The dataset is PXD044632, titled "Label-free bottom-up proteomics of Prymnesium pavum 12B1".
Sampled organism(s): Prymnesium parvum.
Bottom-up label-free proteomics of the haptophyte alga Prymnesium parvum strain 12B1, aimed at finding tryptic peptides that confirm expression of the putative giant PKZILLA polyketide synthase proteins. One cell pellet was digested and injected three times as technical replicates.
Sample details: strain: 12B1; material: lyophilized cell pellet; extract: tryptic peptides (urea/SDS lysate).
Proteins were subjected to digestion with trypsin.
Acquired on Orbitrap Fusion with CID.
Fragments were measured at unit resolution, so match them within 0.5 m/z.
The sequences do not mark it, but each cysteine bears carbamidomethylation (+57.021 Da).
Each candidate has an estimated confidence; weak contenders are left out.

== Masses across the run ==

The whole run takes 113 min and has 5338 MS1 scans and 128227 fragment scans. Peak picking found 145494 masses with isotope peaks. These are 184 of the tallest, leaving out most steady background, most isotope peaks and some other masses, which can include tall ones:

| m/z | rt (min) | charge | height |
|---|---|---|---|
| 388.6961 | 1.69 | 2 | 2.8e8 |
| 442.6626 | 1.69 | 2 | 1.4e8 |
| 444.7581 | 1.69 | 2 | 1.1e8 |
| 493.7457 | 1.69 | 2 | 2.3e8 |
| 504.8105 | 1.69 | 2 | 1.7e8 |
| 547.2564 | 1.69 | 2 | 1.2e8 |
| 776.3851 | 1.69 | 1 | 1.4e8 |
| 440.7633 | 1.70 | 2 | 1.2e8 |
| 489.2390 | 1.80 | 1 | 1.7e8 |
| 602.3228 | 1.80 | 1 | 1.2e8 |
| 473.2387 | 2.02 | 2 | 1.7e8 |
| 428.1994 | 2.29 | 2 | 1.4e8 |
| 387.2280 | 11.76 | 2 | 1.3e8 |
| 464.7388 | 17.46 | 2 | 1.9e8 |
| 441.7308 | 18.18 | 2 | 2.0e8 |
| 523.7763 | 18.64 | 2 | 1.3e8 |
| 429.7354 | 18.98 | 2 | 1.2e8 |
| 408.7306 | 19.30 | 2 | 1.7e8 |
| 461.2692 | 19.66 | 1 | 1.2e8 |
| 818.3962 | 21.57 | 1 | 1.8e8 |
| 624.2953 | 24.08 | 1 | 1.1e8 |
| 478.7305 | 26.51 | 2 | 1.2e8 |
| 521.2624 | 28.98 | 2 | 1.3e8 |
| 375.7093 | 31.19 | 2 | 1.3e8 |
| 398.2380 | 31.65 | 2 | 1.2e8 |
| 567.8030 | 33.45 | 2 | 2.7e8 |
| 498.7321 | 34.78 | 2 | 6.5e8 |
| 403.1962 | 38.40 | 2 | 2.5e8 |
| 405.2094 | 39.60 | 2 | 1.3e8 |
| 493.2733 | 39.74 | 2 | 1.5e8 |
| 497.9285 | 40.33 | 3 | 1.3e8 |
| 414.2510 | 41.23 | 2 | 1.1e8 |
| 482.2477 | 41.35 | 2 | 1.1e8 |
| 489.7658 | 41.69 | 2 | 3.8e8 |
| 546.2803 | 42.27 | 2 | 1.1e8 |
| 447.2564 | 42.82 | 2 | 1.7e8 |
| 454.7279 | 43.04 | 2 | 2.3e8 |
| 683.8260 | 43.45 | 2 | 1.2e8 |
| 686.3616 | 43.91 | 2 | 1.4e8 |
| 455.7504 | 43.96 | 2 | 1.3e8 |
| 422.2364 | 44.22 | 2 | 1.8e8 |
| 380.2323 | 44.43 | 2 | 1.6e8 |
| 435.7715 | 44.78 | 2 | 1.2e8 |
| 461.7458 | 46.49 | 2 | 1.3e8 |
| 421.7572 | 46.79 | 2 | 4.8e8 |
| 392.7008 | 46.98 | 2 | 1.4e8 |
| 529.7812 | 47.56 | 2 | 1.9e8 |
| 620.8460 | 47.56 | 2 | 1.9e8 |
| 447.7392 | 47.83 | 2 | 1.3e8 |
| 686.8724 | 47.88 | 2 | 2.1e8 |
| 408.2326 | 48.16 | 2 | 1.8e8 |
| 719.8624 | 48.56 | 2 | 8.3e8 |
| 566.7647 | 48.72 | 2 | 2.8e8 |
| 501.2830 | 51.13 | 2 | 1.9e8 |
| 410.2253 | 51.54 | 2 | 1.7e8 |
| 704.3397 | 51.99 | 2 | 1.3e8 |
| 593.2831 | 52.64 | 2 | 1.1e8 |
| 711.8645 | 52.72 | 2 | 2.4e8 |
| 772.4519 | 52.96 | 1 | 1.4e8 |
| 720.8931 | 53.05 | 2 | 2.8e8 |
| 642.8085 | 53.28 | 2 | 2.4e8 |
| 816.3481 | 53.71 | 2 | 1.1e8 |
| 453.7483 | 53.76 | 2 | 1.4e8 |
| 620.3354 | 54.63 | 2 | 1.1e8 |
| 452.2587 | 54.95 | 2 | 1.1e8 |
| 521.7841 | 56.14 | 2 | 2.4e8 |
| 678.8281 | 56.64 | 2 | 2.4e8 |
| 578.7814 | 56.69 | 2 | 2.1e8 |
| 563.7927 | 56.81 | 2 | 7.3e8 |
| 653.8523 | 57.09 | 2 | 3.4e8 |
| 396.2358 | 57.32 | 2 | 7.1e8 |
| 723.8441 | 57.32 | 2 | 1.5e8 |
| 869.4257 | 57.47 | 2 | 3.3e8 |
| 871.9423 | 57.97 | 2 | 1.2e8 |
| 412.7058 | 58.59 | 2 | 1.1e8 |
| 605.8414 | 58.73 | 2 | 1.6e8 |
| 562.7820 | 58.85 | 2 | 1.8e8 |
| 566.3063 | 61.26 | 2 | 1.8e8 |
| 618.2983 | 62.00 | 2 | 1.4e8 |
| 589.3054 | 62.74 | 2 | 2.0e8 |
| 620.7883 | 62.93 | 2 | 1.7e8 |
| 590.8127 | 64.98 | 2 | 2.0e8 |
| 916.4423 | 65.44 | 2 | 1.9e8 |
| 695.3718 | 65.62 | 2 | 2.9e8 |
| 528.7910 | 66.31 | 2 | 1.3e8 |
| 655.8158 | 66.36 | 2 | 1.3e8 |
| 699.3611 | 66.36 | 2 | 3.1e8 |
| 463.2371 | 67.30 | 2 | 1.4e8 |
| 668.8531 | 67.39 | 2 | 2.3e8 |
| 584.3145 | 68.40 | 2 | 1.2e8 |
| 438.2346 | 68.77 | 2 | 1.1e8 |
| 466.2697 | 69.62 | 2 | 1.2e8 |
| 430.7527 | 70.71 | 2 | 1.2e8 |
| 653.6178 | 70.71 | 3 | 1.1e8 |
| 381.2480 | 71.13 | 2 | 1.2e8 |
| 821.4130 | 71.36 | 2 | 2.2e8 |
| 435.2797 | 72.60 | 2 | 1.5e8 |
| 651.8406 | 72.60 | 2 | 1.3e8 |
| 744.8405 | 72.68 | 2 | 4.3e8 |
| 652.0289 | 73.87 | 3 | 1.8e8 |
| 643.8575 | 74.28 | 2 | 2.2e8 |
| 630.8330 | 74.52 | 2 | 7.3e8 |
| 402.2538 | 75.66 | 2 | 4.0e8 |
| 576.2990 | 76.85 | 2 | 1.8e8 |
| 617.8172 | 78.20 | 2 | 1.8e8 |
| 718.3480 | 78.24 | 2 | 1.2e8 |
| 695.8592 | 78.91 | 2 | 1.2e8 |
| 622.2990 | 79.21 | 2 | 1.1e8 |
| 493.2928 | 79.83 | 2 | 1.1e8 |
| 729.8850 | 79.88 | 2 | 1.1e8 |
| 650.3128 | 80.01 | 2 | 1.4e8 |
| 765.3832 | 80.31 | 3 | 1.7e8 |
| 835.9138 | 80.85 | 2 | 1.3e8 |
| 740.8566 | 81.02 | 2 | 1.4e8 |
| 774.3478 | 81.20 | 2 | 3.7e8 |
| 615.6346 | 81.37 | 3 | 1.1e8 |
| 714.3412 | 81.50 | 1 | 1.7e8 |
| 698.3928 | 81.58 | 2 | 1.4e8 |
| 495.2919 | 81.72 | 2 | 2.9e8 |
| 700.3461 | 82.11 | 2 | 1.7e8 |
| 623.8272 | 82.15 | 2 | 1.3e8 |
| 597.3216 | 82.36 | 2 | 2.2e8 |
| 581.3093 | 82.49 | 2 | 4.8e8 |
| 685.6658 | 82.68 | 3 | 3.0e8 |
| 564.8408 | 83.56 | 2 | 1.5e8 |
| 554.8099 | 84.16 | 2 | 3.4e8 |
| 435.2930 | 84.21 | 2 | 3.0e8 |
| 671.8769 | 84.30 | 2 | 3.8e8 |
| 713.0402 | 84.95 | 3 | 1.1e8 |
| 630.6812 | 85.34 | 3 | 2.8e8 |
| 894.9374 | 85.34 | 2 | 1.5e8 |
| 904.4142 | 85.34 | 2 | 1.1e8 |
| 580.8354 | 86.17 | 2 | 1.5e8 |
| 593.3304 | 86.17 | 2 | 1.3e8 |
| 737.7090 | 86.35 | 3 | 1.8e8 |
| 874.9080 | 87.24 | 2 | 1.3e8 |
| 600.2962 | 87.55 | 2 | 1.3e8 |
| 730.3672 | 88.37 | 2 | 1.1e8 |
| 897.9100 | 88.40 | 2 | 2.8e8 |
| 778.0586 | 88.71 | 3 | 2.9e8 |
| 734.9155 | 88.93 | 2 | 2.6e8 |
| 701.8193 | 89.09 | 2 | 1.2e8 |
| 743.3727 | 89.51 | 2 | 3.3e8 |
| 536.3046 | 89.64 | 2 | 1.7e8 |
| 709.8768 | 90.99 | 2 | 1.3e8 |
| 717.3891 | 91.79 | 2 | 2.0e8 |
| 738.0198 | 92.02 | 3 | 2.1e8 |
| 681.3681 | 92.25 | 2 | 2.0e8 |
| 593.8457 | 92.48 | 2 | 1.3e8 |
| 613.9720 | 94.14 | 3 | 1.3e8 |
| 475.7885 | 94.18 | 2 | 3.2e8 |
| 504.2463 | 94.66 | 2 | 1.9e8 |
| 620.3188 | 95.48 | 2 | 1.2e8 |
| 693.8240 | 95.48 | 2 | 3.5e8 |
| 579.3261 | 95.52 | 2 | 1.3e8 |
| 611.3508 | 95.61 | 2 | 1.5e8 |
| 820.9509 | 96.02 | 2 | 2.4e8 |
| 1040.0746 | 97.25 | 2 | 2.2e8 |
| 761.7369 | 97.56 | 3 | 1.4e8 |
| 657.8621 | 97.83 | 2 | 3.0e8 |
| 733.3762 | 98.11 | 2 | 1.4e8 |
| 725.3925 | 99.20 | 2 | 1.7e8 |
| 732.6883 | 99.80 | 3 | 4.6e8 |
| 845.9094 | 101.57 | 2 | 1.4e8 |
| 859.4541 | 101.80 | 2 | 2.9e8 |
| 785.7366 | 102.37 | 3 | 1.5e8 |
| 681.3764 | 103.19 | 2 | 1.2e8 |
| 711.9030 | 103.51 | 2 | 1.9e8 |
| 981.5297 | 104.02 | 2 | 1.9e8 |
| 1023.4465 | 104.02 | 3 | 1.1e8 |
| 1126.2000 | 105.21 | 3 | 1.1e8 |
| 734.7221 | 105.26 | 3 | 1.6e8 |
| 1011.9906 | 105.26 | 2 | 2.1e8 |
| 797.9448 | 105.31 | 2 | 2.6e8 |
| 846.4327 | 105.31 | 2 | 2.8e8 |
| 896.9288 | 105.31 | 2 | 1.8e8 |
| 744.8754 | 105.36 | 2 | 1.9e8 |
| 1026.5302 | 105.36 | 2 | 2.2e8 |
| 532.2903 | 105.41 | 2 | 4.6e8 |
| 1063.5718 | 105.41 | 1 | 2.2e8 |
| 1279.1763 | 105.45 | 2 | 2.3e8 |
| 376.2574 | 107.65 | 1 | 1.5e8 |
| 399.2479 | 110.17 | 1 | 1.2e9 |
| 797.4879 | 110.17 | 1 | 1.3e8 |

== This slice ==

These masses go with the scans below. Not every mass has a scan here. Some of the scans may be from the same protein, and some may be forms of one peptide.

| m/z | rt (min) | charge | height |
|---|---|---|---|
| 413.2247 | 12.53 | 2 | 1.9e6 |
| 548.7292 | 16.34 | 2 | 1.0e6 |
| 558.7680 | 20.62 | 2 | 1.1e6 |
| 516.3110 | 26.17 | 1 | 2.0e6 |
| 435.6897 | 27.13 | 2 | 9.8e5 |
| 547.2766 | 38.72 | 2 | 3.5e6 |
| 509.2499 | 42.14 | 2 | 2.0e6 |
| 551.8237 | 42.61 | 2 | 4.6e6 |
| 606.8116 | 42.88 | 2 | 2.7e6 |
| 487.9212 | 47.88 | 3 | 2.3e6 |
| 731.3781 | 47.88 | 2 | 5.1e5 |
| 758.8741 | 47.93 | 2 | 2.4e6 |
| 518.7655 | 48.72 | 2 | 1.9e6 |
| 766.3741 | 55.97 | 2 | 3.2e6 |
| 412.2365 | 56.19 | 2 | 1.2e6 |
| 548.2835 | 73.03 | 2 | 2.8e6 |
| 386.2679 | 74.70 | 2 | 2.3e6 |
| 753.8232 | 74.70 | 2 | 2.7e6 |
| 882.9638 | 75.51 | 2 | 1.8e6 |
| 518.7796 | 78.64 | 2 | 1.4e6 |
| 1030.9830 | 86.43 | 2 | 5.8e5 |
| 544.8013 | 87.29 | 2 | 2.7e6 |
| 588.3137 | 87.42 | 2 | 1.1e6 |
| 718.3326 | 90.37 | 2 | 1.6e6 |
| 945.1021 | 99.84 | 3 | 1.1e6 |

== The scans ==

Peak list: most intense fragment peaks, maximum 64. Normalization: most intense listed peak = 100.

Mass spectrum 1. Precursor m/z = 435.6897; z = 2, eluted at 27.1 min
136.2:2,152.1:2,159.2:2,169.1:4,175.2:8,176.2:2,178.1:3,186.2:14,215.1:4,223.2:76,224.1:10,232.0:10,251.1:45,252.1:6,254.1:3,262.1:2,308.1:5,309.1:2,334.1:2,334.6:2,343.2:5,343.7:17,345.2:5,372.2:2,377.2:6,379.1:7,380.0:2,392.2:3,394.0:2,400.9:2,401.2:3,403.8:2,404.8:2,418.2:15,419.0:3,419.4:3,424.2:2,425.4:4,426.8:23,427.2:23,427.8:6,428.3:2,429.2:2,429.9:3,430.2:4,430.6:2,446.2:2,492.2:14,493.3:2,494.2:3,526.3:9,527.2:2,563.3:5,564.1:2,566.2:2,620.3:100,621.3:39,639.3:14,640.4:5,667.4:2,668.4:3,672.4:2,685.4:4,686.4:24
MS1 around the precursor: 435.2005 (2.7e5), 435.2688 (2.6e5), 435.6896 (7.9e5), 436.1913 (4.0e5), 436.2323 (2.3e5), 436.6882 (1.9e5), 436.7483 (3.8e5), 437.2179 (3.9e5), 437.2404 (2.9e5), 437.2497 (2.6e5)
Assignments:
175.2,y1 +R
377.2,y3 +AM
492.2,y4 +D
563.3,y5 +A
620.3,y6 +G
251.1,b2 +SY
308.1,b3 +G
379.1,b4 +A
494.2,b5 +D
223.2,a2
426.8,p-H2O++
136.2,Imm-Y
380.0,b4 isotope
493.3,y4 isotope
564.1,y5 isotope
621.3,y6 isotope
Likeliest peptide: SYGADAMR (prob. 0.99)
Protein: leucine--tRNA ligase (AB1Y20_018897, A0AB34JT32)

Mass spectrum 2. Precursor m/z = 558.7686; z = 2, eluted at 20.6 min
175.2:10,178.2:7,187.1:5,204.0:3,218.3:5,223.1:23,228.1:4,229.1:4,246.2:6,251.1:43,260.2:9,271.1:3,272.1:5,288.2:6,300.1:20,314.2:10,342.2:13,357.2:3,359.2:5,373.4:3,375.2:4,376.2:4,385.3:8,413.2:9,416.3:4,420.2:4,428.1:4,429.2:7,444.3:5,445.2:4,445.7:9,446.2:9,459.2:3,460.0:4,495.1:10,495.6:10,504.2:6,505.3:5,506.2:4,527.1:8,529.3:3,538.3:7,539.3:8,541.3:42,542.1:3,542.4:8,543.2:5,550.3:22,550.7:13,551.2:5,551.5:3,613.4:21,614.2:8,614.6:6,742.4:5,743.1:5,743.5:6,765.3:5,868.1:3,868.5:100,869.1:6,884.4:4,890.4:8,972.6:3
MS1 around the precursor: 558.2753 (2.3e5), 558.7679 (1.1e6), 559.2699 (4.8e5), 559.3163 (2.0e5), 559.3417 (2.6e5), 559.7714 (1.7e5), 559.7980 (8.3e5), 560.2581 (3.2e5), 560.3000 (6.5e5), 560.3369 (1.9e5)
Assignments: -
Likeliest peptide: unidentified

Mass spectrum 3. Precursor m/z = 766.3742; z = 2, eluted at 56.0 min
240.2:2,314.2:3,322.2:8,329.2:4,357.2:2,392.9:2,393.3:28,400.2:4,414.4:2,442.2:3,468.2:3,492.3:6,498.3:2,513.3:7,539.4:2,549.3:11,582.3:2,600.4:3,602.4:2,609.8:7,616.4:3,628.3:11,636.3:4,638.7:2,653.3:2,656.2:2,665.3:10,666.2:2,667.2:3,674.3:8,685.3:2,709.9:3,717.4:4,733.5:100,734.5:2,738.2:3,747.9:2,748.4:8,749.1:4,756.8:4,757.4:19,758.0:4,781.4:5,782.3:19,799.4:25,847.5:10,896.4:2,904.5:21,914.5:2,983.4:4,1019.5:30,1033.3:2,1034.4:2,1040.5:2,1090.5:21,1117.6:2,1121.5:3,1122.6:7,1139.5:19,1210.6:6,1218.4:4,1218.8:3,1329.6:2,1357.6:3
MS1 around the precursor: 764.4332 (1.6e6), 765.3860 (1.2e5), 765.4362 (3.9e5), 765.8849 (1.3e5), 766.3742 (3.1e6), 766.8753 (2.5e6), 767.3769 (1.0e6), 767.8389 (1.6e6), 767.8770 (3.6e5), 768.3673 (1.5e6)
Assignments:
322.2,y2 +FR
393.3,y3 +A
492.3,y4 +V
549.3,y5 +G
636.3,y6 +S
733.5,y7 +P
847.5,y8 +N
904.5,y9 +G
1019.5,y10 +D
1090.5,y11 +A
1218.8,y12 +Q
674.3,y13++ +E
709.9,y14++ +A
314.2,b3 +IAE
442.2,b4 +Q
513.3,b5 +A
628.3,b6 +D
685.3,b7 +G
799.4,b8 +N
896.4,b9 +P
983.4,b10 +S
1040.5,b11 +G
1139.5,b12 +V
1210.6,b13 +A
1357.6,b14 +F
665.3,y13-H2O++
781.4,b8-H2O
782.3,b8-NH3
1121.5,b12-H2O
1122.6,b12-NH3
414.4,a4
600.4,a6
757.4,p-H2O++
734.5,y7 isotope
Likeliest peptide: IAEQADGNPSGVAFR (prob. 0.99)
Protein: BRCT domain-containing protein (AB1Y20_016326, A0AB34IFW0)

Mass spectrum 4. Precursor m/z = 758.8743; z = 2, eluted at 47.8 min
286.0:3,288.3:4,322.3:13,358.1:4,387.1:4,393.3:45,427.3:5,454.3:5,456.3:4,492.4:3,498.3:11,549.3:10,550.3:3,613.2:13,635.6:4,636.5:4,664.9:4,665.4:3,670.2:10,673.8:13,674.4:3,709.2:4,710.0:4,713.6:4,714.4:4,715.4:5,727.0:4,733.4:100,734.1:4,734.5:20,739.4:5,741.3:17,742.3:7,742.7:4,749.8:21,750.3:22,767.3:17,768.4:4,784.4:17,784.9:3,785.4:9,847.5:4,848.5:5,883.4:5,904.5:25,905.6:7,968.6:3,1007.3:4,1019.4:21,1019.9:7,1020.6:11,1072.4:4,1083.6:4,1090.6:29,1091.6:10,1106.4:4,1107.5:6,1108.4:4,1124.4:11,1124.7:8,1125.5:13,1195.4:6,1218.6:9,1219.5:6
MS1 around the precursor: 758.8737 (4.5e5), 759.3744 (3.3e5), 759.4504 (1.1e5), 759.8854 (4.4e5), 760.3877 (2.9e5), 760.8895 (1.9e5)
Assignments:
322.3,y2 +FR
393.3,y3 +A
492.4,y4 +V
549.3,y5 +G
636.5,y6 +S
733.4,y7 +P
847.5,y8 +N
904.5,y9 +G
1019.4,y10 +D
1090.6,y11 +A
1218.6,y12 +Q
673.8,y13++ +Q
427.3,b4
498.3,b5 +A
613.2,b6 +D
670.2,b7 +G
784.4,b8 +N
968.6,b10 +PS
1124.4,b12 +GV
1195.4,b13 +A
715.4,y7-H2O
767.3,b8-NH3
1106.4,b12-H2O
1107.5,b12-NH3
749.8,p-H2O++
550.3,y5 isotope
768.4,b8-NH3 isotope
905.6,y9 isotope
1091.6,y11 isotope
1108.4,b12-NH3 isotope
1219.5,y12 isotope
Likeliest peptide: VAQQADGNPSGVAFR (prob. 0.99)
Protein: BRCT domain-containing protein (AB1Y20_016326, A0AB34IFW0)

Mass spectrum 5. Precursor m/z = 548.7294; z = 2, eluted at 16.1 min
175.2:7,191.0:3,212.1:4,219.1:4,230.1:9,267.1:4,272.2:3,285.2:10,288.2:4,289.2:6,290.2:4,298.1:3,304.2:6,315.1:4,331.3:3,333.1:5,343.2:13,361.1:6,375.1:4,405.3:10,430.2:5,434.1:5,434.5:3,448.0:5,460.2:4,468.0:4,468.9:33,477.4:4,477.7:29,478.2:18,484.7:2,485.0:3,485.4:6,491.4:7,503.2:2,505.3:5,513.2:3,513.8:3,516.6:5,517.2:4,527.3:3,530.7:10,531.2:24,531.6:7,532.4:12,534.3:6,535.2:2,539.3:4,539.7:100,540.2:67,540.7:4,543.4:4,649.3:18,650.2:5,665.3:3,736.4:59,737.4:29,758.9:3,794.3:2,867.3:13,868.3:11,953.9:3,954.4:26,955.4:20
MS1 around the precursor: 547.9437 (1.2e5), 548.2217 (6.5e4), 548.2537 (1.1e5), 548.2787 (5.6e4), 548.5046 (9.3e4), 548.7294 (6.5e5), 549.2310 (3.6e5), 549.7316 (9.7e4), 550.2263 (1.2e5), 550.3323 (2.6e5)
Assignments:
175.2,y1 +R
304.2,y2 +E
405.3,y3 +T
534.3,y4 +E
649.3,y5 +D
736.4,y6 +S
867.3,y7 +M
954.4,y8 +S
477.7,y8++
230.1,b3 +AAS
468.9,y8-H2O++
212.1,b3-H2O
343.2,b4-H2O
430.2,b5-H2O
333.1,a4
539.7,p-H2O++
535.2,y4 isotope
650.2,y5 isotope
737.4,y6 isotope
955.4,y8 isotope
Likeliest peptide: AASMSDETER (prob. 0.99)
Protein: leucine--tRNA ligase (AB1Y20_018897, A0AB34JT32)

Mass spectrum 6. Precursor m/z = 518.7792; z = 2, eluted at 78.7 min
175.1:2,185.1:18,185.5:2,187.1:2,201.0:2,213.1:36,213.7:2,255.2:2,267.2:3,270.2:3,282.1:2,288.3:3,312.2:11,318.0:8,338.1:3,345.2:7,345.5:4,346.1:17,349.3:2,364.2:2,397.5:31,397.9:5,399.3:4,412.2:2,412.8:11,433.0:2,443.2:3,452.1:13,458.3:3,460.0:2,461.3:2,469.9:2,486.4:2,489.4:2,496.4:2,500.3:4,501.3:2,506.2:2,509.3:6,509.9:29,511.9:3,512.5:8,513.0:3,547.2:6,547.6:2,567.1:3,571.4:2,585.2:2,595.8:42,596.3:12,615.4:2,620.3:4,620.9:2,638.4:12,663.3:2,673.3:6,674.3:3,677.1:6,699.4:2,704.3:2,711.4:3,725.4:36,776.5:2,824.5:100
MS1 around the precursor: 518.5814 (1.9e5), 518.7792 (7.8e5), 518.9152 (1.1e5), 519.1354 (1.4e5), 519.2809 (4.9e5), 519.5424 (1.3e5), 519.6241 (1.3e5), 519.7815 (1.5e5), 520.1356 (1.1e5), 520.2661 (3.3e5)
Assignments:
175.1,y1 +R
338.1,y2 +Y
452.1,y3 +N
638.4,y4 +W
725.4,y5 +S
824.5,y6 +V
412.8,y6++
213.1,b2 +LV
312.2,b3 +V
399.3,b4 +S
585.2,b5 +W
699.4,b6 +N
185.1,a2
509.9,p-H2O++
Likeliest peptide: LVVSWNYR (prob. 0.99)
Protein: Acetyl-CoA carboxylase (AB1Y20_000719, A0AB34K683)

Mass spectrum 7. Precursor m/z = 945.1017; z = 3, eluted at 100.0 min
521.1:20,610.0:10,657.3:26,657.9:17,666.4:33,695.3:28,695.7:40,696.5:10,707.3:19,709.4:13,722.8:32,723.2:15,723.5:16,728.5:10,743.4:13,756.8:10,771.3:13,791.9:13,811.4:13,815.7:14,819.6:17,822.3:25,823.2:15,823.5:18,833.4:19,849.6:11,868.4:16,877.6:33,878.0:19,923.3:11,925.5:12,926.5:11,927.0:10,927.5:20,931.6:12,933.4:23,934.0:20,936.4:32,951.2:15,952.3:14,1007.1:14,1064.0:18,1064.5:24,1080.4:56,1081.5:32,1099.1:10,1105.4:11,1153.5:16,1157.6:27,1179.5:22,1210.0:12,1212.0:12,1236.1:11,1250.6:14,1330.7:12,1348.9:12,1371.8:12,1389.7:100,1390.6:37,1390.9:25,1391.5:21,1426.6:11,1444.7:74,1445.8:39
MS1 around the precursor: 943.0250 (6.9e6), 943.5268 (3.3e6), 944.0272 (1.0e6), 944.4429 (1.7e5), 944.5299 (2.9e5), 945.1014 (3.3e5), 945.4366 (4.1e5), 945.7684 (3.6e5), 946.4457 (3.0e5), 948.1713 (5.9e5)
Assignments:
521.1,y3 +WCR
707.3,y5 +GE
822.3,y6 +D
1080.4,y8 +EE
1179.5,y9 +V
1389.7,y11 +PL
695.3,y11++
833.4,b8
666.4,b13++
1444.7,b14 +L
722.8,b14++
877.6,b17++ +PLV
1064.5,b20++ +EED
657.3,b13-H2O++
868.4,b17-H2O++
823.2,y6 isotope
1081.5,y8 isotope
1390.6,y11 isotope
1445.8,b14 isotope
Likeliest peptide: EGAPLHDIPNGTELPLVEEDGEWCR (prob. 0.90)
Protein: BRCT domain-containing protein (AB1Y20_016326, A0AB34IFW0)

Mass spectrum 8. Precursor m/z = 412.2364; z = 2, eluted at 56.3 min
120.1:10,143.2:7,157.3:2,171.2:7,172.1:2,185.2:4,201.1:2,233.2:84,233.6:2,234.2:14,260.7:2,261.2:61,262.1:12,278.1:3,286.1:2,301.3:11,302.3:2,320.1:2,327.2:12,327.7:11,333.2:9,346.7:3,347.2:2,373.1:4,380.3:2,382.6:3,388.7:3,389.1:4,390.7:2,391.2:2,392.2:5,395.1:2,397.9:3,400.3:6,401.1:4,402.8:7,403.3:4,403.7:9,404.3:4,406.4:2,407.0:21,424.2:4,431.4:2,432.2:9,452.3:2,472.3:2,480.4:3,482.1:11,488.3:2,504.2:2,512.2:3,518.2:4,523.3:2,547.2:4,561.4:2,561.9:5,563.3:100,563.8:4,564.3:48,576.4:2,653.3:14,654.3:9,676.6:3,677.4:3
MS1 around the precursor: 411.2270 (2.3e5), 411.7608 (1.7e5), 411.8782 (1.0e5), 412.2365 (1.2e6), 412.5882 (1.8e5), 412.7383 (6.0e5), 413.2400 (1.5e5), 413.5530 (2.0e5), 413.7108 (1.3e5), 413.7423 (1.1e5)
Assignments:
301.3,y3 +PGK
400.3,y4 +V
563.3,y5 +Y
676.6,y6 +I
261.2,b2 +FI
424.2,b3 +Y
523.3,b4 +V
233.2,a2
Likeliest peptide: FIYVPGK (prob. 0.95)
Protein: leucine--tRNA ligase (AB1Y20_018897, A0AB34JT32)

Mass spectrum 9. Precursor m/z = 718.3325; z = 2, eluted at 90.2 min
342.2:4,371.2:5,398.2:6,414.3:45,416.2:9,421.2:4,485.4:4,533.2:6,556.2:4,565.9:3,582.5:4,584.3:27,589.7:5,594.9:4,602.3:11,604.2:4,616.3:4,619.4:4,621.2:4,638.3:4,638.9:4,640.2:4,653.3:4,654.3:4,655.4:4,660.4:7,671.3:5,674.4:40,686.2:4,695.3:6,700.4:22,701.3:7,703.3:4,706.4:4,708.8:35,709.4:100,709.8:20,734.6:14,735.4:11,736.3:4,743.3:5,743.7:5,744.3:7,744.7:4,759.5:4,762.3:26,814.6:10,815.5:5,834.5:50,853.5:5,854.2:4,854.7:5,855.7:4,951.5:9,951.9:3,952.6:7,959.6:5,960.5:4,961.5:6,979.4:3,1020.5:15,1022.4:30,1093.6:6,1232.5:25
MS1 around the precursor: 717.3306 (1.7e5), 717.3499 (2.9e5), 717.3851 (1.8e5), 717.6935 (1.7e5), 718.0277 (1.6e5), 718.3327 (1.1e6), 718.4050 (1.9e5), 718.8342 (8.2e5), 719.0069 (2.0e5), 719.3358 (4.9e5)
Assignments: -
Likeliest peptide: unidentified

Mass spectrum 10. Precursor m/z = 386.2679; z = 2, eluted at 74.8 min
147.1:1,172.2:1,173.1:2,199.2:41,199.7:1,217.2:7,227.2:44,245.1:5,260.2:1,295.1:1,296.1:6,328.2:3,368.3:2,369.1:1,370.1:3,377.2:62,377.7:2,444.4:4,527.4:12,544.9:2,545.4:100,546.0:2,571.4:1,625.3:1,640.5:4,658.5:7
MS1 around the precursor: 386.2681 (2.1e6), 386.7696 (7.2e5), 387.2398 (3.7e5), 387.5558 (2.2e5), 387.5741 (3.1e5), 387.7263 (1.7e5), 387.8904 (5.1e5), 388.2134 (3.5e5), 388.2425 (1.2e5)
Assignments:
147.1,y1 +K
260.2,y2 +L
444.4,y4 +LA
545.4,y5 +T
658.5,y6 +L
227.2,b2 +LL
328.2,b3 +T
527.4,y5-H2O
640.5,y6-H2O
199.2,a2
377.2,p-H2O++
Likeliest peptide: LLTLALK (prob. 0.85)
Protein: Acetyl-CoA carboxylase (AB1Y20_000719, A0AB34K683)

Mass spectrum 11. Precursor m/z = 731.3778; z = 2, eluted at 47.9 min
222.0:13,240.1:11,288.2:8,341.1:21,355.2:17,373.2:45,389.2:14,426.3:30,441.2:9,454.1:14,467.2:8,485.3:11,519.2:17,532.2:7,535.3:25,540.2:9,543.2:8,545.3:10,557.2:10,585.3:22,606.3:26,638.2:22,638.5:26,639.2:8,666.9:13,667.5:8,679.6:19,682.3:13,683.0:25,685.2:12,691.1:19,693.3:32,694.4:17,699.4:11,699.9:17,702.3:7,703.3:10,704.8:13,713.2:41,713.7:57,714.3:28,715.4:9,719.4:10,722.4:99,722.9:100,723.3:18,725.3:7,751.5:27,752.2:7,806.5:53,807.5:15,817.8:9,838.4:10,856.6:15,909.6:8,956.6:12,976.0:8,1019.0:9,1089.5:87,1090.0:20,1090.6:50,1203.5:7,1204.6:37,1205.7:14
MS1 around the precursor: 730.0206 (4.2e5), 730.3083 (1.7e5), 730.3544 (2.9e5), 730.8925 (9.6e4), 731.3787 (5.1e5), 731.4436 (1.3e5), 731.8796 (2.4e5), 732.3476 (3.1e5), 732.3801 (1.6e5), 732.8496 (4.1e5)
Assignments:
535.3,y5
606.3,y6 +A
693.3,y7 +S
806.5,y8 +L
1089.5,y11 +PSV
545.3,y11++
1204.6,y12 +D
666.9,y13++ +K
373.2,b3 +EKD
557.2,b5 +PS
856.6,b8 +VLS
240.1,b2-H2O
355.2,b3-H2O
540.2,b5-NH3
751.5,b7-H2O
838.4,b8-H2O
909.6,b9-H2O
722.9,p-H2O++
694.4,y7 isotope
807.5,y8 isotope
1205.7,y12 isotope
Likeliest peptide: EKDPSVLSAPYAGK (prob. 0.99)
Protein: Acetyl-CoA carboxylase (AB1Y20_000719, A0AB34K683)

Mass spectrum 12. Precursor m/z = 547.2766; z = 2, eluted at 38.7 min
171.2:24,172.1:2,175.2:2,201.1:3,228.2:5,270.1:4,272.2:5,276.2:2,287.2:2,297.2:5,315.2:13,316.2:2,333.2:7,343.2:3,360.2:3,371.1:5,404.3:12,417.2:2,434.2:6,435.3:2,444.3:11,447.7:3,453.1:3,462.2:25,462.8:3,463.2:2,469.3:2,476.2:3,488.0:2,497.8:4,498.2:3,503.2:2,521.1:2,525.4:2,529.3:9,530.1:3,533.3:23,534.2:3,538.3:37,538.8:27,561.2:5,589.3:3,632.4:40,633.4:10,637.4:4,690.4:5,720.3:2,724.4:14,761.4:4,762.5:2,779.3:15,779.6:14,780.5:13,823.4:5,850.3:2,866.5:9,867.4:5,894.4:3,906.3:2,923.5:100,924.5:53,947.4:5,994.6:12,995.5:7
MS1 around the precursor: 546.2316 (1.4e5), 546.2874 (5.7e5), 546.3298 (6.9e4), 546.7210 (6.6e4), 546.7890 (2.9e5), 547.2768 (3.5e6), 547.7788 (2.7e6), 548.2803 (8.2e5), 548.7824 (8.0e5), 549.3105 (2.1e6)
Assignments:
276.2,y2 +EK
333.2,y3 +G
404.3,y4 +A
533.3,y5 +E
632.4,y6 +V
779.3,y7 +F
866.5,y8 +S
923.5,y9 +G
994.6,y10 +A
497.8,y10++
171.2,b2 +VA
228.2,b3 +G
315.2,b4 +S
462.2,b5 +F
561.2,b6 +V
690.4,b7 +E
947.4,b10 +AGE
297.2,b4-H2O
444.3,b5-H2O
538.3,p-H2O++
534.2,y5 isotope
633.4,y6 isotope
867.4,y8 isotope
924.5,y9 isotope
995.5,y10 isotope
Likeliest peptide: VAGSFVEAGEK (prob. 0.99)
Protein: Acetyl-CoA carboxylase (AB1Y20_000719, A0AB34K683)

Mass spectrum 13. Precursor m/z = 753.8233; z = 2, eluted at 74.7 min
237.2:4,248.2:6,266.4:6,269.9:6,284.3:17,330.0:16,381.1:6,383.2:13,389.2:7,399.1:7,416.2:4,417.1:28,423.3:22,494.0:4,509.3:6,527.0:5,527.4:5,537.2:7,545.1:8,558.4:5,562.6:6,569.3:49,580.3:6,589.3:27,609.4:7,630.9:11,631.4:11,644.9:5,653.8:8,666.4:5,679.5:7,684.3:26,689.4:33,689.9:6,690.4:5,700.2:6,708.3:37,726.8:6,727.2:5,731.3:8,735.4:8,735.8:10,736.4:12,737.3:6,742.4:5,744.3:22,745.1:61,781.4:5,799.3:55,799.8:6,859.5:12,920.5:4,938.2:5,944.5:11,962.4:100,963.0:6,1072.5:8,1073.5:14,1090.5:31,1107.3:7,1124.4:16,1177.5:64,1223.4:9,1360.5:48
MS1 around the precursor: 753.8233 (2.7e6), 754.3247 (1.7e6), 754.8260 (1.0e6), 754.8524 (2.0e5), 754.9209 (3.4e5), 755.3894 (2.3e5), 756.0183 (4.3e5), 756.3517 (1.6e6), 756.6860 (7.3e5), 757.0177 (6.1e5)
Assignments:
284.3,y2 +HK
383.2,y3 +V
569.3,y4 +W
684.3,y5 +D
799.3,y6 +D
962.4,y7 +Y
1090.5,y8 +Q
1177.5,y9 +S
589.3,y9++
653.8,y10++ +E
689.4,y11++ +A
330.0,b3 +(ac)-SAE
417.1,b4 +S
545.1,b5 +Q
708.3,b6 +Y
1124.4,b9 +DDW
1223.4,b10 +V
1360.5,b11 +H
666.4,y5-H2O
781.4,y6-H2O
944.5,y7-H2O
1072.5,y8-H2O
1073.5,y8-NH3
399.1,b4-H2O
1107.3,b9-NH3
389.2,a4
745.1,p-H2O++
Likeliest peptide: (ac)-SAESQYDDWVHK (prob. 0.99)
Protein: Acetyl-CoA carboxylase (AB1Y20_000719, A0AB34K683)

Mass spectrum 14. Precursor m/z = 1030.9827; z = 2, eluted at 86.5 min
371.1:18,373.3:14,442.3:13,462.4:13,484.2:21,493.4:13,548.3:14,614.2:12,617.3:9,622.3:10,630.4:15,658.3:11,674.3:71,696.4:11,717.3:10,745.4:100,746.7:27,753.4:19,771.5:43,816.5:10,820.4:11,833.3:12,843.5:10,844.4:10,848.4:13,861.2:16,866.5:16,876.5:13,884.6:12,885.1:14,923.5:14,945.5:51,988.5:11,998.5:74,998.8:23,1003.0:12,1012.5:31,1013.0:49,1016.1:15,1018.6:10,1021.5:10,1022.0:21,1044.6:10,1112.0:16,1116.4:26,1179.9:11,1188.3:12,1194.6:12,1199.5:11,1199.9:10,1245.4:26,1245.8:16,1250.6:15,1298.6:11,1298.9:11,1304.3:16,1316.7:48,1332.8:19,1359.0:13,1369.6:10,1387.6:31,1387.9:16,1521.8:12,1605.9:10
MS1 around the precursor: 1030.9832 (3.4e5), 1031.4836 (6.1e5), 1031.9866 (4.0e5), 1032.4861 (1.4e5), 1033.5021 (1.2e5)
Assignments:
462.4,y4
674.3,y6 +PD
745.4,y7 +A
945.5,y9 +TV
1044.6,y10 +V
1245.8,y13 +GSG
1332.8,y14 +S
1605.9,y16 +SW
816.5,b7
1116.4,b11
1316.7,b13 +TV
1387.6,b14 +A
1199.5,b12-H2O
1298.6,b13-H2O
1369.6,b14-H2O
1022.0,p-H2O++
Likeliest peptide: VPCVSWSGSGVTVAPDETGR (prob. 0.99)
Protein: Acetyl-CoA carboxylase (AB1Y20_000719, A0AB34K683)

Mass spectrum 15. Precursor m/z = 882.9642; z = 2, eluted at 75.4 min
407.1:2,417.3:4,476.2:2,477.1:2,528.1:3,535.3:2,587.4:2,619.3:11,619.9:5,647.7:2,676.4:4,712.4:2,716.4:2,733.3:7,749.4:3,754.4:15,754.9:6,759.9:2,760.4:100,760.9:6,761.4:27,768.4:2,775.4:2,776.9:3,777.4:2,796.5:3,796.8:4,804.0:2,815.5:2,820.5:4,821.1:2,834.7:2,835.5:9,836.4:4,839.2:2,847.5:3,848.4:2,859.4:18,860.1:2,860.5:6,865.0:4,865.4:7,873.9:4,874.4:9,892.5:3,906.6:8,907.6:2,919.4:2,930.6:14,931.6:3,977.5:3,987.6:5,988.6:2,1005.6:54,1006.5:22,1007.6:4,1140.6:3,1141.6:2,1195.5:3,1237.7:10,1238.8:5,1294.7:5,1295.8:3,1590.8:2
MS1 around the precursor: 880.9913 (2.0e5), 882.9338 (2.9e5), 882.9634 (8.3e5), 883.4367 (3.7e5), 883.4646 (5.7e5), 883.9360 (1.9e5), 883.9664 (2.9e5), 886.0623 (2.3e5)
Assignments:
407.1,y3 +TMR
535.3,y4 +Q
760.4,y6 +PQ
859.4,y7 +V
930.6,y8 +A
1140.6,y10 +PI
1237.7,y11 +P
619.3,y11++
1294.7,y12 +G
712.4,y13++ +E
776.9,y14++ +E
835.5,b8
906.6,b9 +A
1005.6,b10 +V
1590.8,b15
987.6,b10-H2O
836.4,b8 isotope
907.6,b9 isotope
931.6,y8 isotope
1006.5,b10 isotope
1141.6,y10 isotope
1238.8,y11 isotope
1295.8,y12 isotope
Likeliest peptide: IVEEGPPIAVPQQTMR (prob. 0.99)
Protein: Acetyl-CoA carboxylase (AB1Y20_000719, A0AB34K683)

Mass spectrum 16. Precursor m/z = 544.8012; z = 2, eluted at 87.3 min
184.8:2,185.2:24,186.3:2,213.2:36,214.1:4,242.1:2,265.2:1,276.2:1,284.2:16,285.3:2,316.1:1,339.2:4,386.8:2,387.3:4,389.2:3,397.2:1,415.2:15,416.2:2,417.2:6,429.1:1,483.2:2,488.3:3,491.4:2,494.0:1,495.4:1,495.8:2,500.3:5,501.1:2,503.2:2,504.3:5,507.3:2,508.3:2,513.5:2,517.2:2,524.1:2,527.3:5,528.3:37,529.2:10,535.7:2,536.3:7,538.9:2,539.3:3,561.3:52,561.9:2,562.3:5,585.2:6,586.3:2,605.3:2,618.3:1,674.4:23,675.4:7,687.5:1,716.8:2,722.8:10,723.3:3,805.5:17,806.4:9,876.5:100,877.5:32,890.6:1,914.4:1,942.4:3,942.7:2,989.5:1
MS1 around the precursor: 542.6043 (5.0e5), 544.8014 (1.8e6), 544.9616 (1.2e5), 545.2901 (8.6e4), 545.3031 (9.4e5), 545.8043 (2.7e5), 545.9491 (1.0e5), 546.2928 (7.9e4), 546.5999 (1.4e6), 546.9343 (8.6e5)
Assignments:
389.2,y3 +LEK
504.3,y4 +D
561.3,y5 +G
674.4,y6 +L
805.5,y7 +M
876.5,y8 +A
213.2,b2 +VL
284.2,b3 +A
415.2,b4 +M
528.3,b5 +L
585.2,b6 +G
942.4,b9 +DLE
185.2,a2
387.3,a4
500.3,a5
535.7,p-H2O++
416.2,b4 isotope
529.2,b5 isotope
586.3,b6 isotope
675.4,y6 isotope
806.4,y7 isotope
877.5,y8 isotope
Likeliest peptide: VLAMLGDLEK (prob. 0.99)
Protein: Acetyl-CoA carboxylase (AB1Y20_000719, A0AB34K683)

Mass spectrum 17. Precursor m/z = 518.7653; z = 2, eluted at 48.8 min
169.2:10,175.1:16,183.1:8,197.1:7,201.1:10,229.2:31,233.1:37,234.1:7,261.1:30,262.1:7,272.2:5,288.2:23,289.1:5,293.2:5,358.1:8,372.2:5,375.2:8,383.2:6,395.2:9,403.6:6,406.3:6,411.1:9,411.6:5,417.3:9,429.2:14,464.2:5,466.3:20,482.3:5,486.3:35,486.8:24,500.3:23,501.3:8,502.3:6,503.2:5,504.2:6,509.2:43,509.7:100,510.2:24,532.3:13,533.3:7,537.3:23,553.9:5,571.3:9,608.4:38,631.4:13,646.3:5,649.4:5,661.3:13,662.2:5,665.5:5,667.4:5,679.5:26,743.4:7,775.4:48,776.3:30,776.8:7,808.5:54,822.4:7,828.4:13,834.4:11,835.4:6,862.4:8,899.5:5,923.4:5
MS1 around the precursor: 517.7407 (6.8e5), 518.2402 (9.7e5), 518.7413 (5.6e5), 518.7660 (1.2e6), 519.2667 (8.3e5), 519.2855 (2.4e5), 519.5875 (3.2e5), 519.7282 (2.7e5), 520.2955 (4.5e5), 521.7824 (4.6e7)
Assignments:
395.2,y3 +TFK
466.3,y4 +A
537.3,y5 +A
608.4,y6 +A
679.5,y7 +A
808.5,y8 +E
923.4,y9 +D
229.2,b2 +LD
358.1,b3 +E
429.2,b4 +A
500.3,b5 +A
571.3,b6 +A
743.4,b8 +AT
411.1,b4-H2O
482.3,b5-H2O
201.1,a2
509.7,p-H2O++
501.3,b5 isotope
Likeliest peptide: LDEAAAATFK (prob. 0.99)
Protein: Acetyl-CoA carboxylase (AB1Y20_000719, A0AB34K683)

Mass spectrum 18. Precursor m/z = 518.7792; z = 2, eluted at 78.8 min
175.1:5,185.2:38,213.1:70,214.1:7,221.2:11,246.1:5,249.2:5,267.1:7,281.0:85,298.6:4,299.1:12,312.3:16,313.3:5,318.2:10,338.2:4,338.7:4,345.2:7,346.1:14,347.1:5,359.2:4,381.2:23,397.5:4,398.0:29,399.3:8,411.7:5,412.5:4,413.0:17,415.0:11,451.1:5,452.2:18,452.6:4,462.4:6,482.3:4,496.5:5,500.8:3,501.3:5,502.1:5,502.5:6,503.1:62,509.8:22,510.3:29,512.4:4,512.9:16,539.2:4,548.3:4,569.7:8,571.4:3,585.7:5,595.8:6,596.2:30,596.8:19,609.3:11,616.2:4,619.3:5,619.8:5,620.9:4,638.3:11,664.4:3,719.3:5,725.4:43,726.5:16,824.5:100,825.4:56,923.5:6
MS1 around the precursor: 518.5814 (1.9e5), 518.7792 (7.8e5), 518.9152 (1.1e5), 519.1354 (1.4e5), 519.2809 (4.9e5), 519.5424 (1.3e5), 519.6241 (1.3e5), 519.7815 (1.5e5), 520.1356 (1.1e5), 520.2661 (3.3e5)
Same precursor as scan 6 and at about the same time. The peaks in common include scan 6's b4, y1, y2, y3, y4, y5, y6 and y6++.
Assignments:
175.1,y1 +R
338.2,y2 +Y
452.2,y3 +N
638.3,y4 +W
725.4,y5 +S
824.5,y6 +V
413.0,y6++
923.5,y7 +V
462.4,y7++
213.1,b2 +LV
312.3,b3 +V
399.3,b4 +S
381.2,b4-H2O
185.2,a2
509.8,p-H2O++
726.5,y5 isotope
825.4,y6 isotope
Likeliest peptide: LVVSWNYR (prob. 0.99)
Protein: Acetyl-CoA carboxylase (AB1Y20_000719, A0AB34K683)

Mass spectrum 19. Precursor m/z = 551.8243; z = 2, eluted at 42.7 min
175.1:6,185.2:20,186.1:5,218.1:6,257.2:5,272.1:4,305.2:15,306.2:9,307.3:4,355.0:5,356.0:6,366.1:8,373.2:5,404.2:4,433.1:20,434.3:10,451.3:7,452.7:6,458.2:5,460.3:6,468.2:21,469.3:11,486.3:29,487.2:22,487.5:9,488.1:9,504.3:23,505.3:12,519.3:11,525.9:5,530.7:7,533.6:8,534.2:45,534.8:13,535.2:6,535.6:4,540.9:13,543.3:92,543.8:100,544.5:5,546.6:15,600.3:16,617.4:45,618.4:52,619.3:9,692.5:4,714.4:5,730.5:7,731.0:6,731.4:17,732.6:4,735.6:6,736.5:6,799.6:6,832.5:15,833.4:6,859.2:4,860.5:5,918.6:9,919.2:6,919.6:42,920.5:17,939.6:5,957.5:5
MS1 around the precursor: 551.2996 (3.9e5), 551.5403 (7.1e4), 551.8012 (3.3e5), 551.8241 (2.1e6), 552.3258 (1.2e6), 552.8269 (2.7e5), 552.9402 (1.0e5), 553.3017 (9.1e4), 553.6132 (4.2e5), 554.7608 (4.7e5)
Assignments:
218.1,y2 +AK
305.2,y3 +S
433.1,y4 +Q
504.3,y5 +A
617.4,y6 +I
730.5,y7 +I
918.6,y9 +ST
185.2,b2 +IA
272.1,b3 +S
373.2,b4 +T
486.3,b5 +I
600.3,y6-NH3
468.2,b5-H2O
939.6,b10-NH3
543.3,p-H2O++
Likeliest peptide: IASTIIAQSAK (prob. 0.99)
Protein: Acetyl-CoA carboxylase (AB1Y20_000719, A0AB34K683)

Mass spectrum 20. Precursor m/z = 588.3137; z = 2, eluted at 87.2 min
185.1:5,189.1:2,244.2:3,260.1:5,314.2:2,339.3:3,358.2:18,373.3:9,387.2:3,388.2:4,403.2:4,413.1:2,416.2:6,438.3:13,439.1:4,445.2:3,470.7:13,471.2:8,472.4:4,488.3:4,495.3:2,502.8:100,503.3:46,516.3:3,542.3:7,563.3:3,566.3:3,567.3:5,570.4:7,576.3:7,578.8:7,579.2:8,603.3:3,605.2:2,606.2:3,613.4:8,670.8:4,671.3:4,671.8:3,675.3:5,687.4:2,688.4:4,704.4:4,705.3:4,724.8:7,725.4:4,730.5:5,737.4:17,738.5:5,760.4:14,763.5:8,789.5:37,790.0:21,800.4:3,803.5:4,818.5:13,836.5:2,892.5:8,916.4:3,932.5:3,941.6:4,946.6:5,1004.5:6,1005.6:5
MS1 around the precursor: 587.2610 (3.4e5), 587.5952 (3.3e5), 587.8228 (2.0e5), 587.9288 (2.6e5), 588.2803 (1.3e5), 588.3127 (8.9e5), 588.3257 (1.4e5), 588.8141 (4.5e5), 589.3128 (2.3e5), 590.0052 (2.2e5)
Assignments:
244.2,y2 +PK
358.2,y3 +N
471.2,y4 +I
542.3,y5 +A
613.4,y6 +A
760.4,y7 +F
946.6,y8 +W
416.2,b4
563.3,b5 +F
705.3,b7 +AA
818.5,b8 +I
932.5,b9 +N
687.4,b7-H2O
800.4,b8-H2O
388.2,a4
579.2,p-H2O++
Likeliest peptide: SAAWFAAINPK (prob. 0.90)
Protein: Glutathione transferase (AB1Y20_002415, A0AB34JB97)

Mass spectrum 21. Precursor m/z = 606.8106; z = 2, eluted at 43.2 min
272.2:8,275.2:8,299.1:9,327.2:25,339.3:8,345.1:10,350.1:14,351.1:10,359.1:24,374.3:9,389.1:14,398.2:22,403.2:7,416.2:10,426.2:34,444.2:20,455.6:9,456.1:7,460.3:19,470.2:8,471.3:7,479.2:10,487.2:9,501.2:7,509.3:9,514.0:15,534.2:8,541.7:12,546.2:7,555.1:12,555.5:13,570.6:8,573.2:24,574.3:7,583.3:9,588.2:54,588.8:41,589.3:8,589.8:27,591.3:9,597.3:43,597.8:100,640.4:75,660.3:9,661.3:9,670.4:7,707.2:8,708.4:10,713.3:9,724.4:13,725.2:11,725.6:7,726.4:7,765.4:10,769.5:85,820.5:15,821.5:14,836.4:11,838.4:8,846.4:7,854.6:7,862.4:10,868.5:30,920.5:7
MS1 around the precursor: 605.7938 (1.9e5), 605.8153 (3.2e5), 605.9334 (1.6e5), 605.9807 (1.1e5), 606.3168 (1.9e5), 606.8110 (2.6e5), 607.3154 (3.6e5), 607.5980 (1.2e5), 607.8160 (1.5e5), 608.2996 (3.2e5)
Assignments:
272.2,y2 +PR
359.1,y3 +S
640.4,y6 +PLA
769.5,y7 +E
868.5,y8 +V
470.2,y9++ +A
514.0,y10++ +S
345.1,b4
444.2,b5 +V
573.2,b6 +E
670.4,b7 +P
327.2,b4-H2O
426.2,b5-H2O
555.1,b6-H2O
765.4,b8-H2O
836.4,b9-H2O
416.2,a5
597.8,p-H2O++
574.3,b6 isotope
Likeliest peptide: EGSAVEPLASPR (prob. 0.99)
Protein: Acetyl-CoA carboxylase (AB1Y20_000719, A0AB34K683)

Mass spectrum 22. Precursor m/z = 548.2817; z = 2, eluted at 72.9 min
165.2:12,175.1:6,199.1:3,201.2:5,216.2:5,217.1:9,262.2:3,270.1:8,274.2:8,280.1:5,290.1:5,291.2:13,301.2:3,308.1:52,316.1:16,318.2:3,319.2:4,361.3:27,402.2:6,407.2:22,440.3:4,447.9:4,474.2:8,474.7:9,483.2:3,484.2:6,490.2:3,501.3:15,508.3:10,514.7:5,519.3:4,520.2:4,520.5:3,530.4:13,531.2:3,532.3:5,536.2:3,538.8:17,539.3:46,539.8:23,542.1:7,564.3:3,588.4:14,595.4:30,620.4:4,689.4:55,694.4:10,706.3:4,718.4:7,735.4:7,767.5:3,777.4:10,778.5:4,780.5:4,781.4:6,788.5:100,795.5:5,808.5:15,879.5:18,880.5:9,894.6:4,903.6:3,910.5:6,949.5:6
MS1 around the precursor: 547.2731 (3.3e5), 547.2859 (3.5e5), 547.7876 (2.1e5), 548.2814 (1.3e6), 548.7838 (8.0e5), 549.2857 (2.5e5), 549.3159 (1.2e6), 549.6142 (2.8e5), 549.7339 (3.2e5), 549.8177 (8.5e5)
Assignments:
175.1,y1 +R
274.2,y2 +V
361.3,y3 +S
474.2,y4 +L
588.4,y5 +N
689.4,y6 +T
788.5,y7 +V
474.7,y8++ +C
308.1,b2 +FC
407.2,b3 +V
508.3,b4 +T
735.4,b6 +NL
290.1,b2-H2O
291.2,b2-NH3
490.2,b4-H2O
718.4,b6-NH3
903.6,b8-H2O
280.1,a2
539.3,p-H2O++
Likeliest peptide: FCVTNLSVR (prob. 0.99)
Protein: Acetyl-CoA carboxylase (AB1Y20_000719, A0AB34K683)

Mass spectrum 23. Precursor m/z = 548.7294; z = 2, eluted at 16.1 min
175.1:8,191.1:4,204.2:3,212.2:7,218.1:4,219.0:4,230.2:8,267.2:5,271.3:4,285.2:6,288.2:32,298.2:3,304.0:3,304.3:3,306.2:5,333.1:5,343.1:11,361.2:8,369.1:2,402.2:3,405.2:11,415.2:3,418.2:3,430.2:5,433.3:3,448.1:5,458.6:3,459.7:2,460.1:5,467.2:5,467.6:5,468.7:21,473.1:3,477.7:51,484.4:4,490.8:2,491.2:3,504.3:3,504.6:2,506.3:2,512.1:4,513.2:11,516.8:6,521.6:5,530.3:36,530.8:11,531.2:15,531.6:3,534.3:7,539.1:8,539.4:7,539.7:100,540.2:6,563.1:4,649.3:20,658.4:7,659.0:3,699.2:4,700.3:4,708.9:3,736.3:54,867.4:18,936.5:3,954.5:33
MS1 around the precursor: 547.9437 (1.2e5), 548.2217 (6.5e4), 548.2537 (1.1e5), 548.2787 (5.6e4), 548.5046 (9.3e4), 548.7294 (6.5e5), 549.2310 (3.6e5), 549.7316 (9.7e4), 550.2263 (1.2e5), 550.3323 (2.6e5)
Same precursor as scan 5 and at about the same time. Recurring here: scan 5's y1, y3, y4, y5, y6, y7, y8 and y8++.
Assignments:
175.1,y1 +R
405.2,y3 +TE
534.3,y4 +E
649.3,y5 +D
736.3,y6 +S
867.4,y7 +M
954.5,y8 +S
477.7,y8++
513.2,y9++ +A
230.2,b3 +AAS
361.2,b4 +M
448.1,b5 +S
936.5,y8-H2O
468.7,y8-H2O++
212.2,b3-H2O
343.1,b4-H2O
430.2,b5-H2O
539.7,p-H2O++
Likeliest peptide: AASMSDETER (prob. 0.99)
Protein: leucine--tRNA ligase (AB1Y20_018897, A0AB34JT32)

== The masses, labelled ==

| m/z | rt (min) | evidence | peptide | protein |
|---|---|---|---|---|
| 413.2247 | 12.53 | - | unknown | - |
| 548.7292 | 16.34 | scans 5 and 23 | AASMSDETER | leucine--tRNA ligase (A0AB34JT32) |
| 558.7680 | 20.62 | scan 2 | unknown | - |
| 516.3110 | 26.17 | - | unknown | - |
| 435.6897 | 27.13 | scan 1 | SYGADAMR | leucine--tRNA ligase (A0AB34JT32) |
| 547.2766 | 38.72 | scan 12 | VAGSFVEAGEK | Acetyl-CoA carboxylase (A0AB34K683) |
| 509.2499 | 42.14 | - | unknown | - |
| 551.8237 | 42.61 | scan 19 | IASTIIAQSAK | Acetyl-CoA carboxylase (A0AB34K683) |
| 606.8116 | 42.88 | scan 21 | EGSAVEPLASPR | Acetyl-CoA carboxylase (A0AB34K683) |
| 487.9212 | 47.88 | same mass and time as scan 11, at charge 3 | EKDPSVLSAPYAGK | Acetyl-CoA carboxylase (A0AB34K683) |
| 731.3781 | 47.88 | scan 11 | EKDPSVLSAPYAGK | Acetyl-CoA carboxylase (A0AB34K683) |
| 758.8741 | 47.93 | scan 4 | VAQQADGNPSGVAFR | BRCT domain-containing protein (A0AB34IFW0) |
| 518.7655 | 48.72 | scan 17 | LDEAAAATFK | Acetyl-CoA carboxylase (A0AB34K683) |
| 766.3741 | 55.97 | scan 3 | IAEQADGNPSGVAFR | BRCT domain-containing protein (A0AB34IFW0) |
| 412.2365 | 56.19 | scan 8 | FIYVPGK | leucine--tRNA ligase (A0AB34JT32) |
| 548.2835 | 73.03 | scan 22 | FCVTNLSVR | Acetyl-CoA carboxylase (A0AB34K683) |
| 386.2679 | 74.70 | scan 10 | LLTLALK | Acetyl-CoA carboxylase (A0AB34K683) |
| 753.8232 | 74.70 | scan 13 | (ac)-SAESQYDDWVHK | Acetyl-CoA carboxylase (A0AB34K683) |
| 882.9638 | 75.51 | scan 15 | IVEEGPPIAVPQQTMR | Acetyl-CoA carboxylase (A0AB34K683) |
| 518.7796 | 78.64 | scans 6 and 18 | LVVSWNYR | Acetyl-CoA carboxylase (A0AB34K683) |
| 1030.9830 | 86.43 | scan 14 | VPCVSWSGSGVTVAPDETGR | Acetyl-CoA carboxylase (A0AB34K683) |
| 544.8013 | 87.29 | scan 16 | VLAMLGDLEK | Acetyl-CoA carboxylase (A0AB34K683) |
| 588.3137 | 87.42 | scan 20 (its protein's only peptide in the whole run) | SAAWFAAINPK | Glutathione transferase (A0AB34JB97) (rests on one peptide) |
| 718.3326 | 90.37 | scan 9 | unknown | - |
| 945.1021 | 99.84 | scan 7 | EGAPLHDIPNGTELPLVEEDGEWCR | BRCT domain-containing protein (A0AB34IFW0) |

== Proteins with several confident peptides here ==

- Scans 1, 5, 8 and 23: 3 peptides of leucine--tRNA ligase (AB1Y20_018897, A0AB34JT32). These scans cover residues 720-727, 767-776 and 912-918 of its 926 residues.
- Scans 3, 4 and 7: 3 peptides of BRCT domain-containing protein (AB1Y20_016326, A0AB34IFW0). These scans cover residues 92-106, 110-134 and 157-171 of its 405 residues.
- Scans 6, 10, 11, 12, 13, 14, 15, 16, 17, 18, 19, 21 and 22: 12 peptides of Acetyl-CoA carboxylase (AB1Y20_000719, A0AB34K683). These scans cover residues 2-13, 146-176, 283-298, 469-475, 648-661, 704-714, 841-850, 1027-1036, 1054-1062, 1072-1079 and 1513-1524 of its 2154 residues.